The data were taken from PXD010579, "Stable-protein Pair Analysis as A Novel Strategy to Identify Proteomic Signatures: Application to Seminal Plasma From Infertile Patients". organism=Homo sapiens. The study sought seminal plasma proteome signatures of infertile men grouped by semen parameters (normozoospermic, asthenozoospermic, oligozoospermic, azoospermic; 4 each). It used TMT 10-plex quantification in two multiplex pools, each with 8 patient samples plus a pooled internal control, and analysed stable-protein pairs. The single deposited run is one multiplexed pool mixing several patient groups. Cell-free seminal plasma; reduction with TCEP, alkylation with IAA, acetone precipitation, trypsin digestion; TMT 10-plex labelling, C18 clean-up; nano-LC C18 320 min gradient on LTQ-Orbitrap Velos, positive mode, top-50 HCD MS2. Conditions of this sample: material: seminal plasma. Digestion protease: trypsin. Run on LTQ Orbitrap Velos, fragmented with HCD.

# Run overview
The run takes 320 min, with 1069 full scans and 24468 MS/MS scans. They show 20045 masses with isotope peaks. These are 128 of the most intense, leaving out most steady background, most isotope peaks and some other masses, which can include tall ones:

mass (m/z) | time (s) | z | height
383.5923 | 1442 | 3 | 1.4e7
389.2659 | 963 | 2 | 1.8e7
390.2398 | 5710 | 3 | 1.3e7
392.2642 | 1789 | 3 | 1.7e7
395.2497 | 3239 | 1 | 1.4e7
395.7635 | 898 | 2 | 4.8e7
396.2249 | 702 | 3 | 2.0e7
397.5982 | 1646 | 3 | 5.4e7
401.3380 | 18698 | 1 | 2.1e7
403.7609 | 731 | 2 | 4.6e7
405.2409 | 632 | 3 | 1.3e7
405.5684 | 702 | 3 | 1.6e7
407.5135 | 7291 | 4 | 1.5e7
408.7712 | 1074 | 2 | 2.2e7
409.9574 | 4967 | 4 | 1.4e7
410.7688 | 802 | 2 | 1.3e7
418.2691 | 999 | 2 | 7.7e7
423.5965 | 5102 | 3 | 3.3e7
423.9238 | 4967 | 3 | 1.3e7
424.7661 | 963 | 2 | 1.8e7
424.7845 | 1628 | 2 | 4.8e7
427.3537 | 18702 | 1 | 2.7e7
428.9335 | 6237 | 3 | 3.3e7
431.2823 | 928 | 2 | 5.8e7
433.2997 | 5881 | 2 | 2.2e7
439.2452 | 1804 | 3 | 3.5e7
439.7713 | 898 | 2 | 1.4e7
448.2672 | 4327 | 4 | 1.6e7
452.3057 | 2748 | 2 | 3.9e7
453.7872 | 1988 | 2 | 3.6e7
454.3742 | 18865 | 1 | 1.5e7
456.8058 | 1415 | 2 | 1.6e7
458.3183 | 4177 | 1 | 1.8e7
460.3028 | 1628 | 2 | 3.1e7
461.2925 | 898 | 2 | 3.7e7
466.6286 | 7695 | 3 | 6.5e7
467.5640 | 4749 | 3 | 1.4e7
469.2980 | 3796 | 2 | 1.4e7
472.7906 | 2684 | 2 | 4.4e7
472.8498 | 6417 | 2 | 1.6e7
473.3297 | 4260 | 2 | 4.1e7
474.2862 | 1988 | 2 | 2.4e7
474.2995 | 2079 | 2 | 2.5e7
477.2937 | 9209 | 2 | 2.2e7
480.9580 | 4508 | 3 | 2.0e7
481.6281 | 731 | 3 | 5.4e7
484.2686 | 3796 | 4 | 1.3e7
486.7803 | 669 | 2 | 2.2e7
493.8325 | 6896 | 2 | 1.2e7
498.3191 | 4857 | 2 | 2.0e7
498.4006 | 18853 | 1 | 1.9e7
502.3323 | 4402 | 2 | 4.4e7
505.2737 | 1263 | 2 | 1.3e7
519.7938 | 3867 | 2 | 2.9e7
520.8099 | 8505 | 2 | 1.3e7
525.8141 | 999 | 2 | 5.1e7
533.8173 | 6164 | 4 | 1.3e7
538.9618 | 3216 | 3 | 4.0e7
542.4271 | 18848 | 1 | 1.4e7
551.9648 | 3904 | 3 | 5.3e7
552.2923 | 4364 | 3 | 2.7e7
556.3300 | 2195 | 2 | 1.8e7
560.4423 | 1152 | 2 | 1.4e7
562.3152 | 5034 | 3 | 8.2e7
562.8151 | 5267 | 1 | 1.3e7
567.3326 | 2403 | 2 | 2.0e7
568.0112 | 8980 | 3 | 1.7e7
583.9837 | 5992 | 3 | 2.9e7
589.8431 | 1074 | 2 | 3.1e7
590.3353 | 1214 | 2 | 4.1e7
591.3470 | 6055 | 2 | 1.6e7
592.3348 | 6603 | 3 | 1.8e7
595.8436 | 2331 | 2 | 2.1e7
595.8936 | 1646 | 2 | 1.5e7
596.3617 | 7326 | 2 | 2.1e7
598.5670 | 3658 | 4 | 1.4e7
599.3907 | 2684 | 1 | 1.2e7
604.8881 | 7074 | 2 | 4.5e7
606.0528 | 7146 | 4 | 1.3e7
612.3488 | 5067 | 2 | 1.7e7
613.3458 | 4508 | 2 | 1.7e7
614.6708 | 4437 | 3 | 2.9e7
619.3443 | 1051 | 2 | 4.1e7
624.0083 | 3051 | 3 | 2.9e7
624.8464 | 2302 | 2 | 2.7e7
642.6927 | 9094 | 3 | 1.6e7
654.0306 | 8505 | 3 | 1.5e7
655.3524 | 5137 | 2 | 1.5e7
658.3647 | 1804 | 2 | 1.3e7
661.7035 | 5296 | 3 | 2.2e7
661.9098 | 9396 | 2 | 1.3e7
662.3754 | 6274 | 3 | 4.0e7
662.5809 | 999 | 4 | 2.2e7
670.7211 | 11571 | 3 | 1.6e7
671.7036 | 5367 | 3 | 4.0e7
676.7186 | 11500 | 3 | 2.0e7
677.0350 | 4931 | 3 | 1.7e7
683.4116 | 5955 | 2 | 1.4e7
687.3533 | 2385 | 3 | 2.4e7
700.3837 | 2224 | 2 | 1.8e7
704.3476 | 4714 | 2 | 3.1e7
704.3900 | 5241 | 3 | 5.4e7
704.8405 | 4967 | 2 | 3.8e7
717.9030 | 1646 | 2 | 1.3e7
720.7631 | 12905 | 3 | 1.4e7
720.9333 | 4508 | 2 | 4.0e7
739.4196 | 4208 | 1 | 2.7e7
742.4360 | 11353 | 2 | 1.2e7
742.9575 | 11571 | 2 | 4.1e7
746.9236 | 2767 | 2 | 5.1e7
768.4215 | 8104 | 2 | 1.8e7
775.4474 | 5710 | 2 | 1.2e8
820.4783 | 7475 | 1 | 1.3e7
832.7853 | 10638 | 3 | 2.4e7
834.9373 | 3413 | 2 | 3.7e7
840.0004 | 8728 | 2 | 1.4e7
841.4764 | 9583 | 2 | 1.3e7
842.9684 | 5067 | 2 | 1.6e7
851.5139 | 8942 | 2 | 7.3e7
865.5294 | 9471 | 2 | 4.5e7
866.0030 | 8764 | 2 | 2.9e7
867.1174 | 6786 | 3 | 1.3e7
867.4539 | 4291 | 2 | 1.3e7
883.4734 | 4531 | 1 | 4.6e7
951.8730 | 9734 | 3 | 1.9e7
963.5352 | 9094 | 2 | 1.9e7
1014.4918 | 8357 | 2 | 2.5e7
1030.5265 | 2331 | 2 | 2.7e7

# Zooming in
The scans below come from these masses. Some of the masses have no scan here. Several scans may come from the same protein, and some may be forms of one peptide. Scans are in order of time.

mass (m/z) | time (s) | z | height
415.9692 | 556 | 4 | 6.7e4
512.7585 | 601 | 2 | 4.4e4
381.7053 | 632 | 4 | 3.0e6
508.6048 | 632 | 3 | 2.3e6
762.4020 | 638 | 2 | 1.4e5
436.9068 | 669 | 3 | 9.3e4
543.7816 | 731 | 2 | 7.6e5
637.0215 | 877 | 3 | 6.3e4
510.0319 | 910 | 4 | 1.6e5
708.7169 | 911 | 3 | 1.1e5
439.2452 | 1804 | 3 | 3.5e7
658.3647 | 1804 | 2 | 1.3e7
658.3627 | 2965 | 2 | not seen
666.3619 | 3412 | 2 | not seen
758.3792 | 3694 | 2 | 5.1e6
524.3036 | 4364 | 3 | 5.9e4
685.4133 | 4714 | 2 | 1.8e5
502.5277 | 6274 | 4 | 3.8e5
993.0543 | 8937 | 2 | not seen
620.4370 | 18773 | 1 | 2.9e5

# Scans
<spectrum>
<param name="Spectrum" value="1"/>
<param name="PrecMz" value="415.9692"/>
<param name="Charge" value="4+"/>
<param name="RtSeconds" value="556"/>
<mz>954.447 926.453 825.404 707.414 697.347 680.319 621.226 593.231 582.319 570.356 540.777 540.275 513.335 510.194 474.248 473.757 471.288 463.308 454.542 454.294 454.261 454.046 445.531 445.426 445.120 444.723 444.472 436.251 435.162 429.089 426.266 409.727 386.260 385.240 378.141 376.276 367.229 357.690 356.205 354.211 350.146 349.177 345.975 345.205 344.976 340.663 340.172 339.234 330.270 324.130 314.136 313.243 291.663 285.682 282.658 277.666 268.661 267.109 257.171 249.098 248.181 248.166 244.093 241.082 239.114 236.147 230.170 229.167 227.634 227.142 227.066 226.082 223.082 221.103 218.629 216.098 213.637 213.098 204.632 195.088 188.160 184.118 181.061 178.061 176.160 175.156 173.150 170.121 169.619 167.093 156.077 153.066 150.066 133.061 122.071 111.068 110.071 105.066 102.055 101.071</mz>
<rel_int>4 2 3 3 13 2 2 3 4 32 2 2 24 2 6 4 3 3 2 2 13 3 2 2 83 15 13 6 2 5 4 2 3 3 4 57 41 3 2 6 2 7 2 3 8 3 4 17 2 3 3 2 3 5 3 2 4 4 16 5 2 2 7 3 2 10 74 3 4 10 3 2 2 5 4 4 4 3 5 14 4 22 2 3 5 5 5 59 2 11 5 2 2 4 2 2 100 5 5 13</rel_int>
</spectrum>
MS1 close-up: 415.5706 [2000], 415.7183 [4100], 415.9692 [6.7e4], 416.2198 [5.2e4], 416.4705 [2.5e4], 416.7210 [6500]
Marked peaks:
m/z 376.276: y1
m/z 513.335: y2
m/z 257.171: y2(2+)
m/z 570.356: y3
m/z 285.682: y3(2+)
m/z 707.414: y4
m/z 354.211: y4(2+)
m/z 540.275: y7(2+)
m/z 367.229: b1
m/z 184.118: b1(2+)
m/z 454.261: b2
m/z 227.634: b2(2+)
m/z 582.319: b3
m/z 291.663: b3(2+)
m/z 697.347: b4
m/z 349.177: b4(2+)
m/z 825.404: b5
m/z 954.447: b6
m/z 409.727: y5-H2O(2+)
m/z 473.757: y6-H2O(2+)
m/z 474.248: y6-NH3(2+)
m/z 436.251: b2-H2O
m/z 218.629: b2-H2O(2+)
m/z 282.658: b3-H2O(2+)
m/z 680.319: b4-NH3
m/z 340.172: b4-H2O(2+)
m/z 340.663: b4-NH3(2+)
m/z 339.234: a1
m/z 426.266: a2
m/z 926.453: a6
m/z 167.093: int HG-CO
m/z 195.088: int HG
m/z 216.098: int SQ
m/z 239.114: int EH-CO
m/z 244.093: int QD
m/z 249.098: int EH-H2O
m/z 267.109: int EH
m/z 324.130: int EHG
m/z 510.194: int DQEH
m/z 101.071: immonium Q
m/z 102.055: immonium E
m/z 110.071: immonium H
m/z 230.170: tag ion
m/z 540.777: y7(2+) 13C
Best match: (tmt)-HSQDQEHGHK(tmt)
Estimated confidence: 99%

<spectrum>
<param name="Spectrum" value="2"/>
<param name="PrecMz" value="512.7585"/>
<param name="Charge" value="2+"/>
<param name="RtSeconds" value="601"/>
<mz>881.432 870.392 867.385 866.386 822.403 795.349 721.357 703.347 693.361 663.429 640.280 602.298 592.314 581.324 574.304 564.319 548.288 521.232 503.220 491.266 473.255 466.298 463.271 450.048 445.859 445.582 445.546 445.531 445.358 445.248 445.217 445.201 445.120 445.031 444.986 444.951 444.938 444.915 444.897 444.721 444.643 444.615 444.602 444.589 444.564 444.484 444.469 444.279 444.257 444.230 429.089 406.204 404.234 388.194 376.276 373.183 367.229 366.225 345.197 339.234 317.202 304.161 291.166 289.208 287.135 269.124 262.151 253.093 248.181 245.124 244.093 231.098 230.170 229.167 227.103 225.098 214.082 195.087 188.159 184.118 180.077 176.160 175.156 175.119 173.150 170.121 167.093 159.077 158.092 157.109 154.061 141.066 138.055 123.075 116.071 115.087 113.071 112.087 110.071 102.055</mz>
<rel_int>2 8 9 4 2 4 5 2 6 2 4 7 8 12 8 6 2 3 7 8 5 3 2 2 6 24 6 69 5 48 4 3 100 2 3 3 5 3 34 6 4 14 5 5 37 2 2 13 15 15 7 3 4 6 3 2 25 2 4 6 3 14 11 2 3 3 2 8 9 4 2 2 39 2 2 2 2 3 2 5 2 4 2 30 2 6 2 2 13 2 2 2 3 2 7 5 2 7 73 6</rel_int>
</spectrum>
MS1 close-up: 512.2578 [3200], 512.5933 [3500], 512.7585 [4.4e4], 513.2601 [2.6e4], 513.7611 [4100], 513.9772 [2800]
Marked peaks:
m/z 175.119: y1
m/z 304.161: y2
m/z 317.202: b1
m/z 404.234: b2
m/z 491.266: b3
m/z 592.314: b4
m/z 721.357: b5
m/z 157.109: y1-H2O
m/z 158.092: y1-NH3
m/z 287.135: y2-NH3
m/z 473.255: b3-H2O
m/z 574.304: b4-H2O
m/z 703.347: b5-H2O
m/z 289.208: a1
m/z 463.271: a3
m/z 564.319: a4
m/z 693.361: a5
m/z 102.055: immonium E
m/z 112.087: immonium R-NH3
m/z 230.170: tag ion
Best match: (tmt)-SSSTEER
Estimated confidence: 85%
Lower-ranked matches: other - 15%

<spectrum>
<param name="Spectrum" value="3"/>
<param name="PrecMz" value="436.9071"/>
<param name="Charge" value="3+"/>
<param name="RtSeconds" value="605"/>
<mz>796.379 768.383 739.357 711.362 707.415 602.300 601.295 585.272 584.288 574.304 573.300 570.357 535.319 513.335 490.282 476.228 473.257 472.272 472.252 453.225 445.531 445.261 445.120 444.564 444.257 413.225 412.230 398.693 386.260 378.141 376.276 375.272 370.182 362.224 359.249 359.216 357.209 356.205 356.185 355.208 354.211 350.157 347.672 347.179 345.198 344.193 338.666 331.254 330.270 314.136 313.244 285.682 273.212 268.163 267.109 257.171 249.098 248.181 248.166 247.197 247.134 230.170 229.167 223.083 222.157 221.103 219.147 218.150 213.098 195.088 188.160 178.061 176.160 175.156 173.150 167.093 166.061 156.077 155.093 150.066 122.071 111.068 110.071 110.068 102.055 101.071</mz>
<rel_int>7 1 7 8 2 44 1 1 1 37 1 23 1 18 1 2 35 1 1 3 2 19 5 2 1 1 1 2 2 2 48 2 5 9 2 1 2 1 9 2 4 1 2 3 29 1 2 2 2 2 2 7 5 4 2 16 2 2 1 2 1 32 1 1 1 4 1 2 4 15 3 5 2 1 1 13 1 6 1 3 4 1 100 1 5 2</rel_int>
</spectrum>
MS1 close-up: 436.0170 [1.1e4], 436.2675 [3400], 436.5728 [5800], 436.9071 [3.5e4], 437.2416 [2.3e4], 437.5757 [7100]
Relative to scan 1, this peptide measures about 352.15 Da lighter. The peaks in common include that scan's y1, y2, y2(2+), y3, y3(2+), y4 and y4(2+). Moved by the same mass: that scan's b4 to 345.198 (b1 here), b5 to 473.257 (b2 here), b6 to 602.300 (b3 here).
Marked peaks:
m/z 376.276: y1
m/z 513.335: y2
m/z 257.171: y2(2+)
m/z 570.357: y3
m/z 285.682: y3(2+)
m/z 707.415: y4
m/z 354.211: y4(2+)
m/z 345.198: b1
m/z 473.257: b2
m/z 602.300: b3
m/z 739.357: b4
m/z 370.182: b4(2+)
m/z 796.379: b5
m/z 398.693: b5(2+)
m/z 359.249: y1-NH3
m/z 584.288: b3-H2O
m/z 585.272: b3-NH3
m/z 445.261: a2
m/z 574.304: a3
m/z 711.362: a4
m/z 768.383: a5
m/z 167.093: int HG-CO
m/z 195.088: int HG
m/z 249.098: int EH-H2O
m/z 267.109: int EH
m/z 101.071: immonium Q
m/z 102.055: immonium E
m/z 110.071: immonium H
m/z 230.170: tag ion
Best match: (tmt)-DQEHGHK(tmt)
Estimated confidence: 98%

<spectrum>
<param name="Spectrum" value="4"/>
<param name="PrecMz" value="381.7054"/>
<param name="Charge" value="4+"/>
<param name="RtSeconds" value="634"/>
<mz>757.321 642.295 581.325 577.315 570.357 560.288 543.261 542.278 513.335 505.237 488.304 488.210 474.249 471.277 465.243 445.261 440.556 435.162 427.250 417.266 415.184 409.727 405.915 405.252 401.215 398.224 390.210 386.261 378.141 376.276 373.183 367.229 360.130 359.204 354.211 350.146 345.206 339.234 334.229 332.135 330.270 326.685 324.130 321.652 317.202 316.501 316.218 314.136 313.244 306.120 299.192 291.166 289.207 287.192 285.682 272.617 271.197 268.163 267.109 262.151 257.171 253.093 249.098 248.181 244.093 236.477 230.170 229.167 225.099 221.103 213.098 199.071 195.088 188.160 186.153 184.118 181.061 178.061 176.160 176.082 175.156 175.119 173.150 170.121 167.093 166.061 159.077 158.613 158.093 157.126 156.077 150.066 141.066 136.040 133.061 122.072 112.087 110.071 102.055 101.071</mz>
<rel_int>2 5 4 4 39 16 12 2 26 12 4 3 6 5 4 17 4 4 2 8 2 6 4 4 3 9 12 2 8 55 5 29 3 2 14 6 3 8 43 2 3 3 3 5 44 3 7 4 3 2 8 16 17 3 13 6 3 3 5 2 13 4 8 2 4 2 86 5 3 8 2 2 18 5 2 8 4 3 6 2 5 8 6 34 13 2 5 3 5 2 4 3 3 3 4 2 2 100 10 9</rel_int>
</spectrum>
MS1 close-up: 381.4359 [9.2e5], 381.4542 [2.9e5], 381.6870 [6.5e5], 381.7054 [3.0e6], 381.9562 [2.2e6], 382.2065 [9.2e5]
Compared with scan 1, this peptide measures about 137.06 Da lighter. Shared peaks include that scan's y1, y2, y2(2+), y3, y3(2+) and y4(2+). Shifted by that mass: scan 1's b2 to 317.202 (b1 here), b3 to 445.261 (b2 here), b4 to 560.288 (b3 here).
Marked peaks:
m/z 376.276: y1
m/z 513.335: y2
m/z 257.171: y2(2+)
m/z 570.357: y3
m/z 285.682: y3(2+)
m/z 354.211: y4(2+)
m/z 236.477: y4(3+)
m/z 317.202: b1
m/z 445.261: b2
m/z 560.288: b3
m/z 409.727: y5-H2O(2+)
m/z 474.249: y6-NH3(2+)
m/z 427.250: b2-H2O
m/z 542.278: b3-H2O
m/z 543.261: b3-NH3
m/z 289.207: a1
m/z 417.266: a2
m/z 167.093: int HG-CO
m/z 195.088: int HG
m/z 244.093: int QD
m/z 249.098: int EH-H2O
m/z 267.109: int EH
m/z 306.120: int EHG-H2O
m/z 324.130: int EHG
m/z 101.071: immonium Q
m/z 102.055: immonium E
m/z 110.071: immonium H
m/z 230.170: tag ion
Best match: (tmt)-SQDQEHGHK(tmt)
Estimated confidence: 99%

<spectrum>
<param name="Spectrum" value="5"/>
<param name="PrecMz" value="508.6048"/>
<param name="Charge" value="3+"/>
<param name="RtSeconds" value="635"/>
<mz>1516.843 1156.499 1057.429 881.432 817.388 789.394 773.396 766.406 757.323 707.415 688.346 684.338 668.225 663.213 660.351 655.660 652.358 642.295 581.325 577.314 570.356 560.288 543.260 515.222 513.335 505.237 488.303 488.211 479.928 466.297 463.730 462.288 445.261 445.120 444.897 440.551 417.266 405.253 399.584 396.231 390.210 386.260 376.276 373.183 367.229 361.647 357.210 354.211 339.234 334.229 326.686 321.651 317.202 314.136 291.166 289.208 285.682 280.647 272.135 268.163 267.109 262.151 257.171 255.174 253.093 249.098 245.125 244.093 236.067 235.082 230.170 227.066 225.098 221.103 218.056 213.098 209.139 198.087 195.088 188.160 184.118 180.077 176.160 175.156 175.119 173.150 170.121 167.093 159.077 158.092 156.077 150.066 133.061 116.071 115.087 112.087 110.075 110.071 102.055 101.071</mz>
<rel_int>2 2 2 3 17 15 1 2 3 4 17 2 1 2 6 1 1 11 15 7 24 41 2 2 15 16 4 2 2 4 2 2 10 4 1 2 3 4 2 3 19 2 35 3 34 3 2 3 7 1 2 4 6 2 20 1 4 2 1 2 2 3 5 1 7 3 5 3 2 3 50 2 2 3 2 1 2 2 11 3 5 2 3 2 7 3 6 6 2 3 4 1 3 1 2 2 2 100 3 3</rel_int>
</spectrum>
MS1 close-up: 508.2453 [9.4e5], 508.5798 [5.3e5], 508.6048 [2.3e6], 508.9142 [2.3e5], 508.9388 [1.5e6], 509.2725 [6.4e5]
The same neutral mass as scan 4, at another charge and at about the same time. The peaks in common include that scan's b2, b3, y1, y2, y2(2+), y3, y3(2+) and y4(2+).
Marked peaks:
m/z 376.276: y1
m/z 513.335: y2
m/z 257.171: y2(2+)
m/z 570.356: y3
m/z 285.682: y3(2+)
m/z 707.415: y4
m/z 354.211: y4(2+)
m/z 317.202: b1
m/z 445.261: b2
m/z 560.288: b3
m/z 688.346: b4
m/z 817.388: b5
m/z 543.260: b3-NH3
m/z 289.208: a1
m/z 417.266: a2
m/z 660.351: a4
m/z 789.394: a5
m/z 167.093: int HG-CO
m/z 195.088: int HG
m/z 244.093: int QD
m/z 249.098: int EH-H2O
m/z 267.109: int EH
m/z 101.071: immonium Q
m/z 102.055: immonium E
m/z 110.071: immonium H
m/z 230.170: tag ion
Best match: (tmt)-SQDQEHGHK(tmt)
Estimated confidence: 99%

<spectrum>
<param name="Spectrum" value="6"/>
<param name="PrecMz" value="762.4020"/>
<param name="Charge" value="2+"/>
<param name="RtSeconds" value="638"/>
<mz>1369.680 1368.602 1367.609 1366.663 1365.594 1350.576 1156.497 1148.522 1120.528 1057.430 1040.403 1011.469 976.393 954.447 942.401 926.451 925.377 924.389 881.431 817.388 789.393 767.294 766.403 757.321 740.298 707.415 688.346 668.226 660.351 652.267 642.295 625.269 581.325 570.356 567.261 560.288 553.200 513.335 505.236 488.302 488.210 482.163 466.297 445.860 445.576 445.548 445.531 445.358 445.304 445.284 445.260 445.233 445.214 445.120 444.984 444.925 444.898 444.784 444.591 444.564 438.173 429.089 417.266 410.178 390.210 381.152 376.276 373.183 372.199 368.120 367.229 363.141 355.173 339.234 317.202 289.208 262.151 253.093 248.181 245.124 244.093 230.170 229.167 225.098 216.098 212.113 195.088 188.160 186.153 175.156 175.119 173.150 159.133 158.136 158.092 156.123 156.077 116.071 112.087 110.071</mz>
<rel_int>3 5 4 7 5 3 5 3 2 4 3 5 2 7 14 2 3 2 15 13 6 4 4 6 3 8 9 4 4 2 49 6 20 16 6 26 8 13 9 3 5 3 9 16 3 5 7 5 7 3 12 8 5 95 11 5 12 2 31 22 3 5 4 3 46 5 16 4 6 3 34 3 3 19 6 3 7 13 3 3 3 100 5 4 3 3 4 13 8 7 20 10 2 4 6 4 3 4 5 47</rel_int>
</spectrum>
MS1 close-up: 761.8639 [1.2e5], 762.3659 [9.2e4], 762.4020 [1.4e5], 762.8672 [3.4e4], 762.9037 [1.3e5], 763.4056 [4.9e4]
The same neutral mass as scan 4, in a different charge state and at about the same time. Shared peaks include that scan's b1, b2, b3, y1, y2 and y3.
Marked peaks:
m/z 376.276: y1
m/z 513.335: y2
m/z 570.356: y3
m/z 707.415: y4
m/z 317.202: b1
m/z 445.260: b2
m/z 560.288: b3
m/z 688.346: b4
m/z 817.388: b5
m/z 954.447: b6
m/z 1011.469: b7
m/z 1148.522: b8
m/z 289.208: a1
m/z 417.266: a2
m/z 660.351: a4
m/z 789.393: a5
m/z 926.451: a6
m/z 1120.528: a8
m/z 110.071: immonium H
m/z 230.170: tag ion
Best match: (tmt)-SQDQEHGHK(tmt)
Estimated confidence: 99%

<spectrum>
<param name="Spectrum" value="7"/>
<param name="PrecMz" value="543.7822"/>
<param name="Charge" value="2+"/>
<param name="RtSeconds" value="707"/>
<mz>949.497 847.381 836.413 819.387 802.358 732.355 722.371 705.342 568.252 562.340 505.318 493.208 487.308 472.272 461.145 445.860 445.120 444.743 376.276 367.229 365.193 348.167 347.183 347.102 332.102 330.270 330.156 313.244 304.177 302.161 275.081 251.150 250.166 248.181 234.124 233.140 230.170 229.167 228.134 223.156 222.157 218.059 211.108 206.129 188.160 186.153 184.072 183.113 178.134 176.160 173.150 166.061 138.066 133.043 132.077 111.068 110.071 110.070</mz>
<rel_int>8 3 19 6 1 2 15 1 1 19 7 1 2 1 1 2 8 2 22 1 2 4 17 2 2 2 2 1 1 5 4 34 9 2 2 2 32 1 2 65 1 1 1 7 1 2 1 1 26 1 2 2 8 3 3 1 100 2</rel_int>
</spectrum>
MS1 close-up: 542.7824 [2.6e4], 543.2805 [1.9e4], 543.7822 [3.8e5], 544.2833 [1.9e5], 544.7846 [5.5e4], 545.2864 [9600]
Marked peaks:
m/z 376.276: y1
m/z 505.318: y2
m/z 562.340: y3
m/z 722.371: y4
m/z 836.413: y5
m/z 949.497: y6
m/z 251.150: b2
m/z 365.193: b3
m/z 487.308: y2-H2O
m/z 705.342: y4-NH3
m/z 819.387: y5-NH3
m/z 233.140: b2-H2O
m/z 347.183: b3-H2O
m/z 348.167: b3-NH3
m/z 223.156: a2
m/z 218.059: int C(cam)G
m/z 228.134: int LN
m/z 275.081: int NC(cam)
m/z 332.102: int NC(cam)G
m/z 347.102: int C(cam)GE
m/z 461.145: int NC(cam)GE
m/z 110.071: immonium H
m/z 133.043: immonium C(cam)
m/z 230.170: tag ion
Best match: HLNC(cam)GEK(tmt)
Estimated confidence: 99%

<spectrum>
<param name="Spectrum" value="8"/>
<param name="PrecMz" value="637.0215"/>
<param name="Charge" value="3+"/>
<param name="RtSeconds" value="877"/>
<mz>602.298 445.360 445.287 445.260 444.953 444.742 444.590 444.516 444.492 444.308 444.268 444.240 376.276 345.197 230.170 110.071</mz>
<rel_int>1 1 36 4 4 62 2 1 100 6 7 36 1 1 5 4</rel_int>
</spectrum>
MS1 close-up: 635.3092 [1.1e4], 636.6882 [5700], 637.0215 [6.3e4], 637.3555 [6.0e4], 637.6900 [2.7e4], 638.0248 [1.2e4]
Compared with scan 3, the neutral mass is about 600.34 Da heavier. Recurring here: that scan's b1, b3 and y1.
Marked peaks:
m/z 376.276: y1
m/z 345.197: b1
m/z 602.298: b3
m/z 445.260: a2
m/z 110.071: immonium H
m/z 230.170: tag ion
Best match: (tmt)-DQEHGHK(tmt)ENK(tmt)
Estimated confidence: 65%
Lower-ranked matches: other - 35%

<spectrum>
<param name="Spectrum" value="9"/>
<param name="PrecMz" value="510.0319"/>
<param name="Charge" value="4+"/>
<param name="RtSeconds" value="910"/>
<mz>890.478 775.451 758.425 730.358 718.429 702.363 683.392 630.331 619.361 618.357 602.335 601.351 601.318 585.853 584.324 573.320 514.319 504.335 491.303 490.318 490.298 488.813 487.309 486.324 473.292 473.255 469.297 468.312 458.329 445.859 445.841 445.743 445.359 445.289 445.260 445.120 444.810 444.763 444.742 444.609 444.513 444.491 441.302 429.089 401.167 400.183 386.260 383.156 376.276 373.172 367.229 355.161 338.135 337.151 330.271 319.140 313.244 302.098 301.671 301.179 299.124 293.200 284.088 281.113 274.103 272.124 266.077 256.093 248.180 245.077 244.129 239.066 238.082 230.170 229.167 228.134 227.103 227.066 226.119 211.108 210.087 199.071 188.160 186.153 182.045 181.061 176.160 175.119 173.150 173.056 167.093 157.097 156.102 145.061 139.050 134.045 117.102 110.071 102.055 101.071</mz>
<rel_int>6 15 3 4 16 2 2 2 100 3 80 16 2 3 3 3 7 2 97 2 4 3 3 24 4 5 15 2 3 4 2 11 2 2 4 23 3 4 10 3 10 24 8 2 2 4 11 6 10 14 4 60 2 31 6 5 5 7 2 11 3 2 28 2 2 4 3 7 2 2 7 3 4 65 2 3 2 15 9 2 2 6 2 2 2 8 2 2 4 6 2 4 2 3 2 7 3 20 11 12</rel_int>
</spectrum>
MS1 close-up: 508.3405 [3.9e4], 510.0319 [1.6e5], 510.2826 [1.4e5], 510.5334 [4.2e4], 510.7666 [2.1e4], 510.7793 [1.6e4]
Marked peaks:
m/z 376.276: y1
m/z 490.318: y2
m/z 619.361: y3
m/z 488.813: y4(2+)
m/z 585.853: y6(2+)
m/z 473.255: b2
m/z 601.318: b3
m/z 730.358: b4
m/z 473.292: y2-NH3
m/z 601.351: y3-H2O
m/z 602.335: y3-NH3
m/z 301.179: y3-H2O(2+)
m/z 301.671: y3-NH3(2+)
m/z 445.260: a2
m/z 573.320: a3
m/z 702.363: a4
m/z 101.071: immonium Q
m/z 102.055: immonium E
m/z 110.071: immonium H
m/z 230.170: tag ion
Best match: (tmt)-QDQEHGHK(tmt)ENK(tmt)
Estimated confidence: 99%

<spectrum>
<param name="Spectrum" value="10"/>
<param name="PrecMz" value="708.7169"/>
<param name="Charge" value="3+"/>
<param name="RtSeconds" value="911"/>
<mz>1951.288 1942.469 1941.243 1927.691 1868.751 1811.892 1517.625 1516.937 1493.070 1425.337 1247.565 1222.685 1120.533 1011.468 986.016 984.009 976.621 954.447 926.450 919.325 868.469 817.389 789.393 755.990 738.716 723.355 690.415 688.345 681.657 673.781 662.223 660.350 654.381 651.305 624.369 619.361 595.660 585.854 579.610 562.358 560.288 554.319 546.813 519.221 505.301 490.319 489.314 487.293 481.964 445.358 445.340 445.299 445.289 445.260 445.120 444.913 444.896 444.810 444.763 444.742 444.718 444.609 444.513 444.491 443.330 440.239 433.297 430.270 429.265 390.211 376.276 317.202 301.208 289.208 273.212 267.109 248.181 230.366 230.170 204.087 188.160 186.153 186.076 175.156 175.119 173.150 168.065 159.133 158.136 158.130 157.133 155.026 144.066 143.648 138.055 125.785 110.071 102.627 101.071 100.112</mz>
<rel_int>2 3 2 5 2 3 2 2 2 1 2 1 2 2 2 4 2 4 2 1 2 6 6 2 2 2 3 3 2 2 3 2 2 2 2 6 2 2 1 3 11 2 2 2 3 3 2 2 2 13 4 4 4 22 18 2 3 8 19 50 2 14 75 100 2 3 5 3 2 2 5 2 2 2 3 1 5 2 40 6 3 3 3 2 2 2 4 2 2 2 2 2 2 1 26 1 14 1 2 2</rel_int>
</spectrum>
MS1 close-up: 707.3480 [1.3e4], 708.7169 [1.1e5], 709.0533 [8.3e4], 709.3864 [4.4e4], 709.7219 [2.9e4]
Relative to scan 9, the neutral mass is about 87.03 Da heavier. Shared peaks include that scan's y1, y2, y3 and y6(2+). Moved by the same mass: that scan's b2 to 560.288 (b3 here), b3 to 688.345 (b4 here), b4 to 817.389 (b5 here).
Marked peaks:
m/z 376.276: y1
m/z 490.319: y2
m/z 619.361: y3
m/z 976.621: y4
m/z 585.854: y6(2+)
m/z 654.381: y7(2+)
m/z 317.202: b1
m/z 445.260: b2
m/z 560.288: b3
m/z 688.345: b4
m/z 817.389: b5
m/z 954.447: b6
m/z 1011.468: b7
m/z 289.208: a1
m/z 660.350: a4
m/z 789.393: a5
m/z 926.450: a6
m/z 101.071: immonium Q
m/z 110.071: immonium H
m/z 230.170: tag ion
Best match: (tmt)-SQDQEHGHK(tmt)ENK(tmt)
Estimated confidence: 90%

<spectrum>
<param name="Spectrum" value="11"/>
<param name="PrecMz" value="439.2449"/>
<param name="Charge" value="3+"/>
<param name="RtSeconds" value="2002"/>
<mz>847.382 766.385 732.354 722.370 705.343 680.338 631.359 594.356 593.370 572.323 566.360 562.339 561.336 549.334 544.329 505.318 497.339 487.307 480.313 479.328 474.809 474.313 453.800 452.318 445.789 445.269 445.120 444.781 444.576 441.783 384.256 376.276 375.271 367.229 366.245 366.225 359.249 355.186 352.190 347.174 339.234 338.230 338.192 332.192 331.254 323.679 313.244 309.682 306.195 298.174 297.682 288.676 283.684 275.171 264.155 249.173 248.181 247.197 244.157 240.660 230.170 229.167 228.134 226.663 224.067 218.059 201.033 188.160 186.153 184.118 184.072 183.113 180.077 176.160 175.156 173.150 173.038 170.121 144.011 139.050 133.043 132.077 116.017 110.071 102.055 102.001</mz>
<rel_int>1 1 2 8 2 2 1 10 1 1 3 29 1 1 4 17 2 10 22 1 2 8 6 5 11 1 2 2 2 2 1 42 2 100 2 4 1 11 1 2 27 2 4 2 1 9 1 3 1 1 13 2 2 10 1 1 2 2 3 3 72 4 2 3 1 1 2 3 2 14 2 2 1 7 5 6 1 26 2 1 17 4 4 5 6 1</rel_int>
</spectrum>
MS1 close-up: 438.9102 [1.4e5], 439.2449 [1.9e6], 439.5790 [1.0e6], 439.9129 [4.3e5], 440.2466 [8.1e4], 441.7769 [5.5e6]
Relative to scan 7, the neutral mass is about 229.16 Da heavier. Recurring here: that scan's y1, y2, y3 and y4. Moved by the same mass: that scan's b2 to 480.313, b3 to 594.356.
Marked peaks:
m/z 376.276: y1
m/z 505.318: y2
m/z 562.339: y3
m/z 722.370: y4
m/z 367.229: b1
m/z 184.118: b1(2+)
m/z 480.313: b2
m/z 240.660: b2(2+)
m/z 594.356: b3
m/z 297.682: b3(2+)
m/z 359.249: y1-NH3
m/z 487.307: y2-H2O
m/z 244.157: y2-H2O(2+)
m/z 544.329: y3-H2O
m/z 705.343: y4-NH3
m/z 288.676: b3-H2O(2+)
m/z 339.234: a1
m/z 452.318: a2
m/z 566.360: a3
m/z 218.059: int C(cam)G
m/z 228.134: int LN
m/z 102.055: immonium E
m/z 110.071: immonium H
m/z 133.043: immonium C(cam)
m/z 230.170: tag ion
Best match: (tmt)-HLNC(cam)GEK(tmt)
Estimated confidence: 98%

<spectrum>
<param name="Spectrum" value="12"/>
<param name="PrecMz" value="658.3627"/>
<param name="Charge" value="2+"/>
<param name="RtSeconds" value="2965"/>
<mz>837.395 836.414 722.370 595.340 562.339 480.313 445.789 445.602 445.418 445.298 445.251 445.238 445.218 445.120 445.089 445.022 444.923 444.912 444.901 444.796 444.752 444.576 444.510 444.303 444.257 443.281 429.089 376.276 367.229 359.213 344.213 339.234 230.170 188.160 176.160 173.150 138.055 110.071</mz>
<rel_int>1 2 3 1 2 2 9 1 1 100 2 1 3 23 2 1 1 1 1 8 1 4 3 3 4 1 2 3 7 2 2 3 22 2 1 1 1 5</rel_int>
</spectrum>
The same neutral mass as scan 11, at another charge, but 16 min later. Shared peaks include that scan's b1, b2, y1, y3 and y4.
Marked peaks:
m/z 376.276: y1
m/z 562.339: y3
m/z 722.370: y4
m/z 836.414: y5
m/z 367.229: b1
m/z 480.313: b2
m/z 339.234: a1
m/z 110.071: immonium H
m/z 230.170: tag ion
Best match: (tmt)-HLNC(cam)GEK(tmt)
Estimated confidence: 90%

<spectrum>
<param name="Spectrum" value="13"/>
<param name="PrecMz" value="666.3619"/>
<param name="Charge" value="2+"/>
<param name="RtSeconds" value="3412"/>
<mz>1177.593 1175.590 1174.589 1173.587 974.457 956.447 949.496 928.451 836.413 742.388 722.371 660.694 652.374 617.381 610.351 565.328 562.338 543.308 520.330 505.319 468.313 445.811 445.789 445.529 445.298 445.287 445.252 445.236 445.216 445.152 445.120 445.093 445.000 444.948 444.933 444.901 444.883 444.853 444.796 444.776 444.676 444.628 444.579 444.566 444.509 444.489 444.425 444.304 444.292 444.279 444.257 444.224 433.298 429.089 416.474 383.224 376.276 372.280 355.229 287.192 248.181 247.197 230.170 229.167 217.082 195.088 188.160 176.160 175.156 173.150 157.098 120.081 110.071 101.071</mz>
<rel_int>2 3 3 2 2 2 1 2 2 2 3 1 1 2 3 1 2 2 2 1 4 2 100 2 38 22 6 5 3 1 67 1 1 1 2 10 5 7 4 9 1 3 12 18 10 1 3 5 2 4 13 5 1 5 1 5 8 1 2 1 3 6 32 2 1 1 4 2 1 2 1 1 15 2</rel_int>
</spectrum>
Marked peaks:
m/z 376.276: y1
m/z 505.319: y2
m/z 562.338: y3
m/z 722.371: y4
m/z 836.413: y5
m/z 949.496: y6
m/z 383.224: b1
m/z 610.351: b3
m/z 956.447: b6
m/z 355.229: a1
m/z 468.313: a2
m/z 928.451: a6
m/z 110.071: immonium H
m/z 230.170: tag ion
Best match: (tmt)-H(ox)LNC(cam)GEK(tmt)
Estimated confidence: 40%
Lower-ranked matches: other - 60%

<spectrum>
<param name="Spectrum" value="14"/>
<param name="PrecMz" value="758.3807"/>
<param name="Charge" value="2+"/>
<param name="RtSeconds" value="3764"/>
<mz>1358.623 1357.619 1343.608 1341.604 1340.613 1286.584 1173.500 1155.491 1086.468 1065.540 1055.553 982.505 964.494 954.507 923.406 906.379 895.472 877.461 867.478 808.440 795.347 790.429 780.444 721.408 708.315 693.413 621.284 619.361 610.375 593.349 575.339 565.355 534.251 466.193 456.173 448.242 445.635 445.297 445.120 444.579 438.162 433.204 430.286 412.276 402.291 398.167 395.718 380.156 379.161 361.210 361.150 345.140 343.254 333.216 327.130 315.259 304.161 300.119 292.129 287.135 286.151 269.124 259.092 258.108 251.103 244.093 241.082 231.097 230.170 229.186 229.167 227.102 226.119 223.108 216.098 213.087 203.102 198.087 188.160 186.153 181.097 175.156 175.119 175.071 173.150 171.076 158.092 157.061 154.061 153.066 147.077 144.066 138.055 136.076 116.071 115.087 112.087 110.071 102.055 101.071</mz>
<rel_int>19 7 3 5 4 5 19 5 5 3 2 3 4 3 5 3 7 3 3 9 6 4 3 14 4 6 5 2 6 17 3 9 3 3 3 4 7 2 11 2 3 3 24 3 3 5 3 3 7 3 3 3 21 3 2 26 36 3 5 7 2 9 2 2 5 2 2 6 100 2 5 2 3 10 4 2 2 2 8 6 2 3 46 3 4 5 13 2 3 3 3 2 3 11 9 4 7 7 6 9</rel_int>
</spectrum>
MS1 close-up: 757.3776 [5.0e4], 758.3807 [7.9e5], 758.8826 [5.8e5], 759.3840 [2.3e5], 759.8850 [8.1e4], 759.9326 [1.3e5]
Relative to scan 2, the neutral mass is about 491.24 Da heavier. Recurring here: that scan's y1 and y2. Shifted by that mass: that scan's b1 to 808.440 (b5 here), b2 to 895.472 (b6 here), b3 to 982.505 (b7 here).
Marked peaks:
m/z 175.119: y1
m/z 304.161: y2
m/z 433.204: y3
m/z 534.251: y4
m/z 621.284: y5
m/z 708.315: y6
m/z 795.347: y7
m/z 923.406: y8
m/z 1086.468: y9
m/z 1173.500: y10
m/z 343.254: b1
m/z 430.286: b2
m/z 593.349: b3
m/z 721.408: b4
m/z 808.440: b5
m/z 895.472: b6
m/z 982.505: b7
m/z 158.092: y1-NH3
m/z 286.151: y2-H2O
m/z 287.135: y2-NH3
m/z 906.379: y8-NH3
m/z 1155.491: y10-H2O
m/z 412.276: b2-H2O
m/z 575.339: b3-H2O
m/z 790.429: b5-H2O
m/z 877.461: b6-H2O
m/z 964.494: b7-H2O
m/z 1065.540: b8-H2O
m/z 315.259: a1
m/z 402.291: a2
m/z 565.355: a3
m/z 693.413: a4
m/z 780.444: a5
m/z 867.478: a6
m/z 954.507: a7
m/z 147.077: int SS-CO
m/z 157.061: int SS-H2O
m/z 175.071: int SS
m/z 198.087: int QS-H2O
m/z 203.102: int TE-CO
m/z 213.087: int TE-H2O
m/z 216.098: int QS
m/z 223.108: int SY-CO
m/z 231.097: int TE
m/z 241.082: int EE-H2O
m/z 251.103: int SY
m/z 259.092: int EE
m/z 292.129: int YQ
m/z 361.150: int SYQ-H2O
m/z 379.161: int SYQ
m/z 466.193: int SYQS
m/z 101.071: immonium Q
m/z 102.055: immonium E
m/z 112.087: immonium R-NH3
m/z 136.076: immonium Y
m/z 230.170: tag ion
Best match: (tmt)-ISYQSSSTEER
Estimated confidence: 99%

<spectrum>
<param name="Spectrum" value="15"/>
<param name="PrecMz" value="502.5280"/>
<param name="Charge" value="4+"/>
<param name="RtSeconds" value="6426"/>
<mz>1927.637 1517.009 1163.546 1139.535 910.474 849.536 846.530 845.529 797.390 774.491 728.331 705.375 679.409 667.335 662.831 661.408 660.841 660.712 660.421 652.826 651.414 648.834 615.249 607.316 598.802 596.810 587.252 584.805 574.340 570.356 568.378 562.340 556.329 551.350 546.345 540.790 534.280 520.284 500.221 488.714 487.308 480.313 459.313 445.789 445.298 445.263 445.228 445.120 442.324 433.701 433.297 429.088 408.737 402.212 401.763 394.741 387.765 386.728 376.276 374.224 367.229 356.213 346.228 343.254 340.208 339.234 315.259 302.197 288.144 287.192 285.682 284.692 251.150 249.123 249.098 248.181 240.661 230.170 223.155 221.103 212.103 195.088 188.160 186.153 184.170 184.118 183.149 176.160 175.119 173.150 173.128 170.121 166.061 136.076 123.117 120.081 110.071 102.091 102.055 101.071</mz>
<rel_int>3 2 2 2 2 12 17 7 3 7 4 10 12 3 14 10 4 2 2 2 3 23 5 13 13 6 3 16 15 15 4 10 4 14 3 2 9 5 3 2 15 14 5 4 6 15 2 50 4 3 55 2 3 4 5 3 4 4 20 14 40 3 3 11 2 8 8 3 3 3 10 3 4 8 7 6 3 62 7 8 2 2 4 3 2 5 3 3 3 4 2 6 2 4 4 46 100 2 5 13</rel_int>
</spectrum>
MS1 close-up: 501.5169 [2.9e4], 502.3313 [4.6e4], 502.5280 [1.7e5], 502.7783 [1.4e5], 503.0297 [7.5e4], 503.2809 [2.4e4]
Marked peaks:
m/z 376.276: y1
m/z 433.297: y2
m/z 570.356: y3
m/z 285.682: y3(2+)
m/z 596.810: y8(2+)
m/z 660.841: y9(2+)
m/z 287.192: b1
m/z 374.224: b2
m/z 487.308: b3
m/z 574.340: b4
m/z 356.213: b2-H2O
m/z 556.329: b4-H2O
m/z 346.228: a2
m/z 459.313: a3
m/z 546.345: a4
m/z 101.071: immonium Q
m/z 102.055: immonium E
m/z 110.071: immonium H
m/z 230.170: tag ion
Best match: (tmt)-GSISIQTEEQIHGK(tmt), carrying a sodium ion in place of a proton (+21.982 Da) at an undetermined site
Estimated confidence: 90%

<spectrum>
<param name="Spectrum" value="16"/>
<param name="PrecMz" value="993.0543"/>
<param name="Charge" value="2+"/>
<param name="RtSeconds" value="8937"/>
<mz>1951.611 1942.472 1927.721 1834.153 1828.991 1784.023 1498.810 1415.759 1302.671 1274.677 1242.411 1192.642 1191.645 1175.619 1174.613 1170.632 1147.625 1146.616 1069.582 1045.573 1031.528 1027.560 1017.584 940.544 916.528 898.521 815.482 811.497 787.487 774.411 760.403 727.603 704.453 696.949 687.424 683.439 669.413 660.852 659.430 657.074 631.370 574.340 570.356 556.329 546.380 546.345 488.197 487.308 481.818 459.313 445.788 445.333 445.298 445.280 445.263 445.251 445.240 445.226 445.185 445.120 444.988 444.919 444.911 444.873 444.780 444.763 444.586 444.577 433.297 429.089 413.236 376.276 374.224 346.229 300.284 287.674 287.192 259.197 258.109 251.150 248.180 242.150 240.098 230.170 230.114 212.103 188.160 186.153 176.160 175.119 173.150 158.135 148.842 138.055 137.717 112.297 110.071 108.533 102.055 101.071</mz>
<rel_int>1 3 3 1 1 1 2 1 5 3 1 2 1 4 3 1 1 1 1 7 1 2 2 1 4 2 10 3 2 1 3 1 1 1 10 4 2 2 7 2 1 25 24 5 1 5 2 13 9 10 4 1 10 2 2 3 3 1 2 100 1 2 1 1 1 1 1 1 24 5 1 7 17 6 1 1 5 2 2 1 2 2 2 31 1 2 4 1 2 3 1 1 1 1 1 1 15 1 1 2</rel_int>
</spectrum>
Relative to scan 15, the neutral mass is about 21.99 Da lighter. The peaks in common include that scan's b1, b2, b3, b4, y1, y2 and y3.
Marked peaks:
m/z 376.276: y1
m/z 433.297: y2
m/z 570.356: y3
m/z 683.439: y4
m/z 811.497: y5
m/z 940.544: y6
m/z 1069.582: y7
m/z 1170.632: y8
m/z 1498.810: y11
m/z 287.192: b1
m/z 374.224: b2
m/z 487.308: b3
m/z 574.340: b4
m/z 687.424: b5
m/z 815.482: b6
m/z 916.528: b7
m/z 1045.573: b8
m/z 1174.613: b9
m/z 1302.671: b10
m/z 1415.759: b11
m/z 556.329: b4-H2O
m/z 669.413: b5-H2O
m/z 898.521: b7-H2O
m/z 1027.560: b8-H2O
m/z 259.197: a1
m/z 346.229: a2
m/z 459.313: a3
m/z 546.345: a4
m/z 659.430: a5
m/z 787.487: a6
m/z 1017.584: a8
m/z 1146.616: a9
m/z 1274.677: a10
m/z 212.103: int QT-H2O
m/z 230.114: int QT
m/z 240.098: int EQ-H2O
m/z 242.150: int IQ
m/z 251.150: int IH
m/z 258.109: int EQ
m/z 488.197: int QTEE
m/z 101.071: immonium Q
m/z 102.055: immonium E
m/z 110.071: immonium H
m/z 230.170: tag ion
m/z 1147.625: a9 13C
m/z 1175.619: b9 13C
Best match: (tmt)-GSISIQTEEQIHGK(tmt)
Estimated confidence: 99%

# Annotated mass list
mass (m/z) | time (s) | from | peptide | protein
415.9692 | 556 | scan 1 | (tmt)-HSQDQEHGHK(tmt) | SEMG2
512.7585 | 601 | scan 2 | (tmt)-SSSTEER | SEMG2 (or a close relative)
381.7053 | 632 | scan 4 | (tmt)-SQDQEHGHK(tmt) | SEMG2
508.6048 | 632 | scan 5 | (tmt)-SQDQEHGHK(tmt) | SEMG2
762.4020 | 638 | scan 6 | (tmt)-SQDQEHGHK(tmt) | SEMG2
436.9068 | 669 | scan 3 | (tmt)-DQEHGHK(tmt) | SEMG2
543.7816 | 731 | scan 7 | HLNC(cam)GEK(tmt) | SEMG2
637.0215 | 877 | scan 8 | (tmt)-DQEHGHK(tmt)ENK(tmt) (uncertain) | SEMG2, if the peptide is right
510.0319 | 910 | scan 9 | (tmt)-QDQEHGHK(tmt)ENK(tmt) | SEMG2
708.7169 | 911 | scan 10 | (tmt)-SQDQEHGHK(tmt)ENK(tmt) | SEMG2
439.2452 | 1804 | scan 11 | (tmt)-HLNC(cam)GEK(tmt) | SEMG2
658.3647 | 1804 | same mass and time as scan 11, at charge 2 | (tmt)-HLNC(cam)GEK(tmt) | SEMG2
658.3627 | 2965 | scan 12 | (tmt)-HLNC(cam)GEK(tmt) | SEMG2
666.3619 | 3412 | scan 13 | (tmt)-H(ox)LNC(cam)GEK(tmt) (only a guess) | SEMG2, if the peptide is right
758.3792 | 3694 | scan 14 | (tmt)-ISYQSSSTEER | SEMG2 (or a close relative)
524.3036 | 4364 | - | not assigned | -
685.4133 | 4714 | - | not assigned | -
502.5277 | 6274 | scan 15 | (tmt)-GSISIQTEEQIHGK(tmt) and a sodium ion in place of a proton (+21.982 Da), position not fixed by the fragments | SEMG2
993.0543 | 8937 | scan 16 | (tmt)-GSISIQTEEQIHGK(tmt) | SEMG2
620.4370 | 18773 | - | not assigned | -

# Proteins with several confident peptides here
- Scans 1, 2, 3, 4, 5, 6, 7, 9, 10, 11, 12, 14, 15 and 16: 9 peptides of Semenogelin-2 (SEMG2, Q02383). These scans cover residues 333-363 and 372-385 of its 582 residues. 2 of the peptides could also come from a close relative. Scans 8 and 13 may belong here too.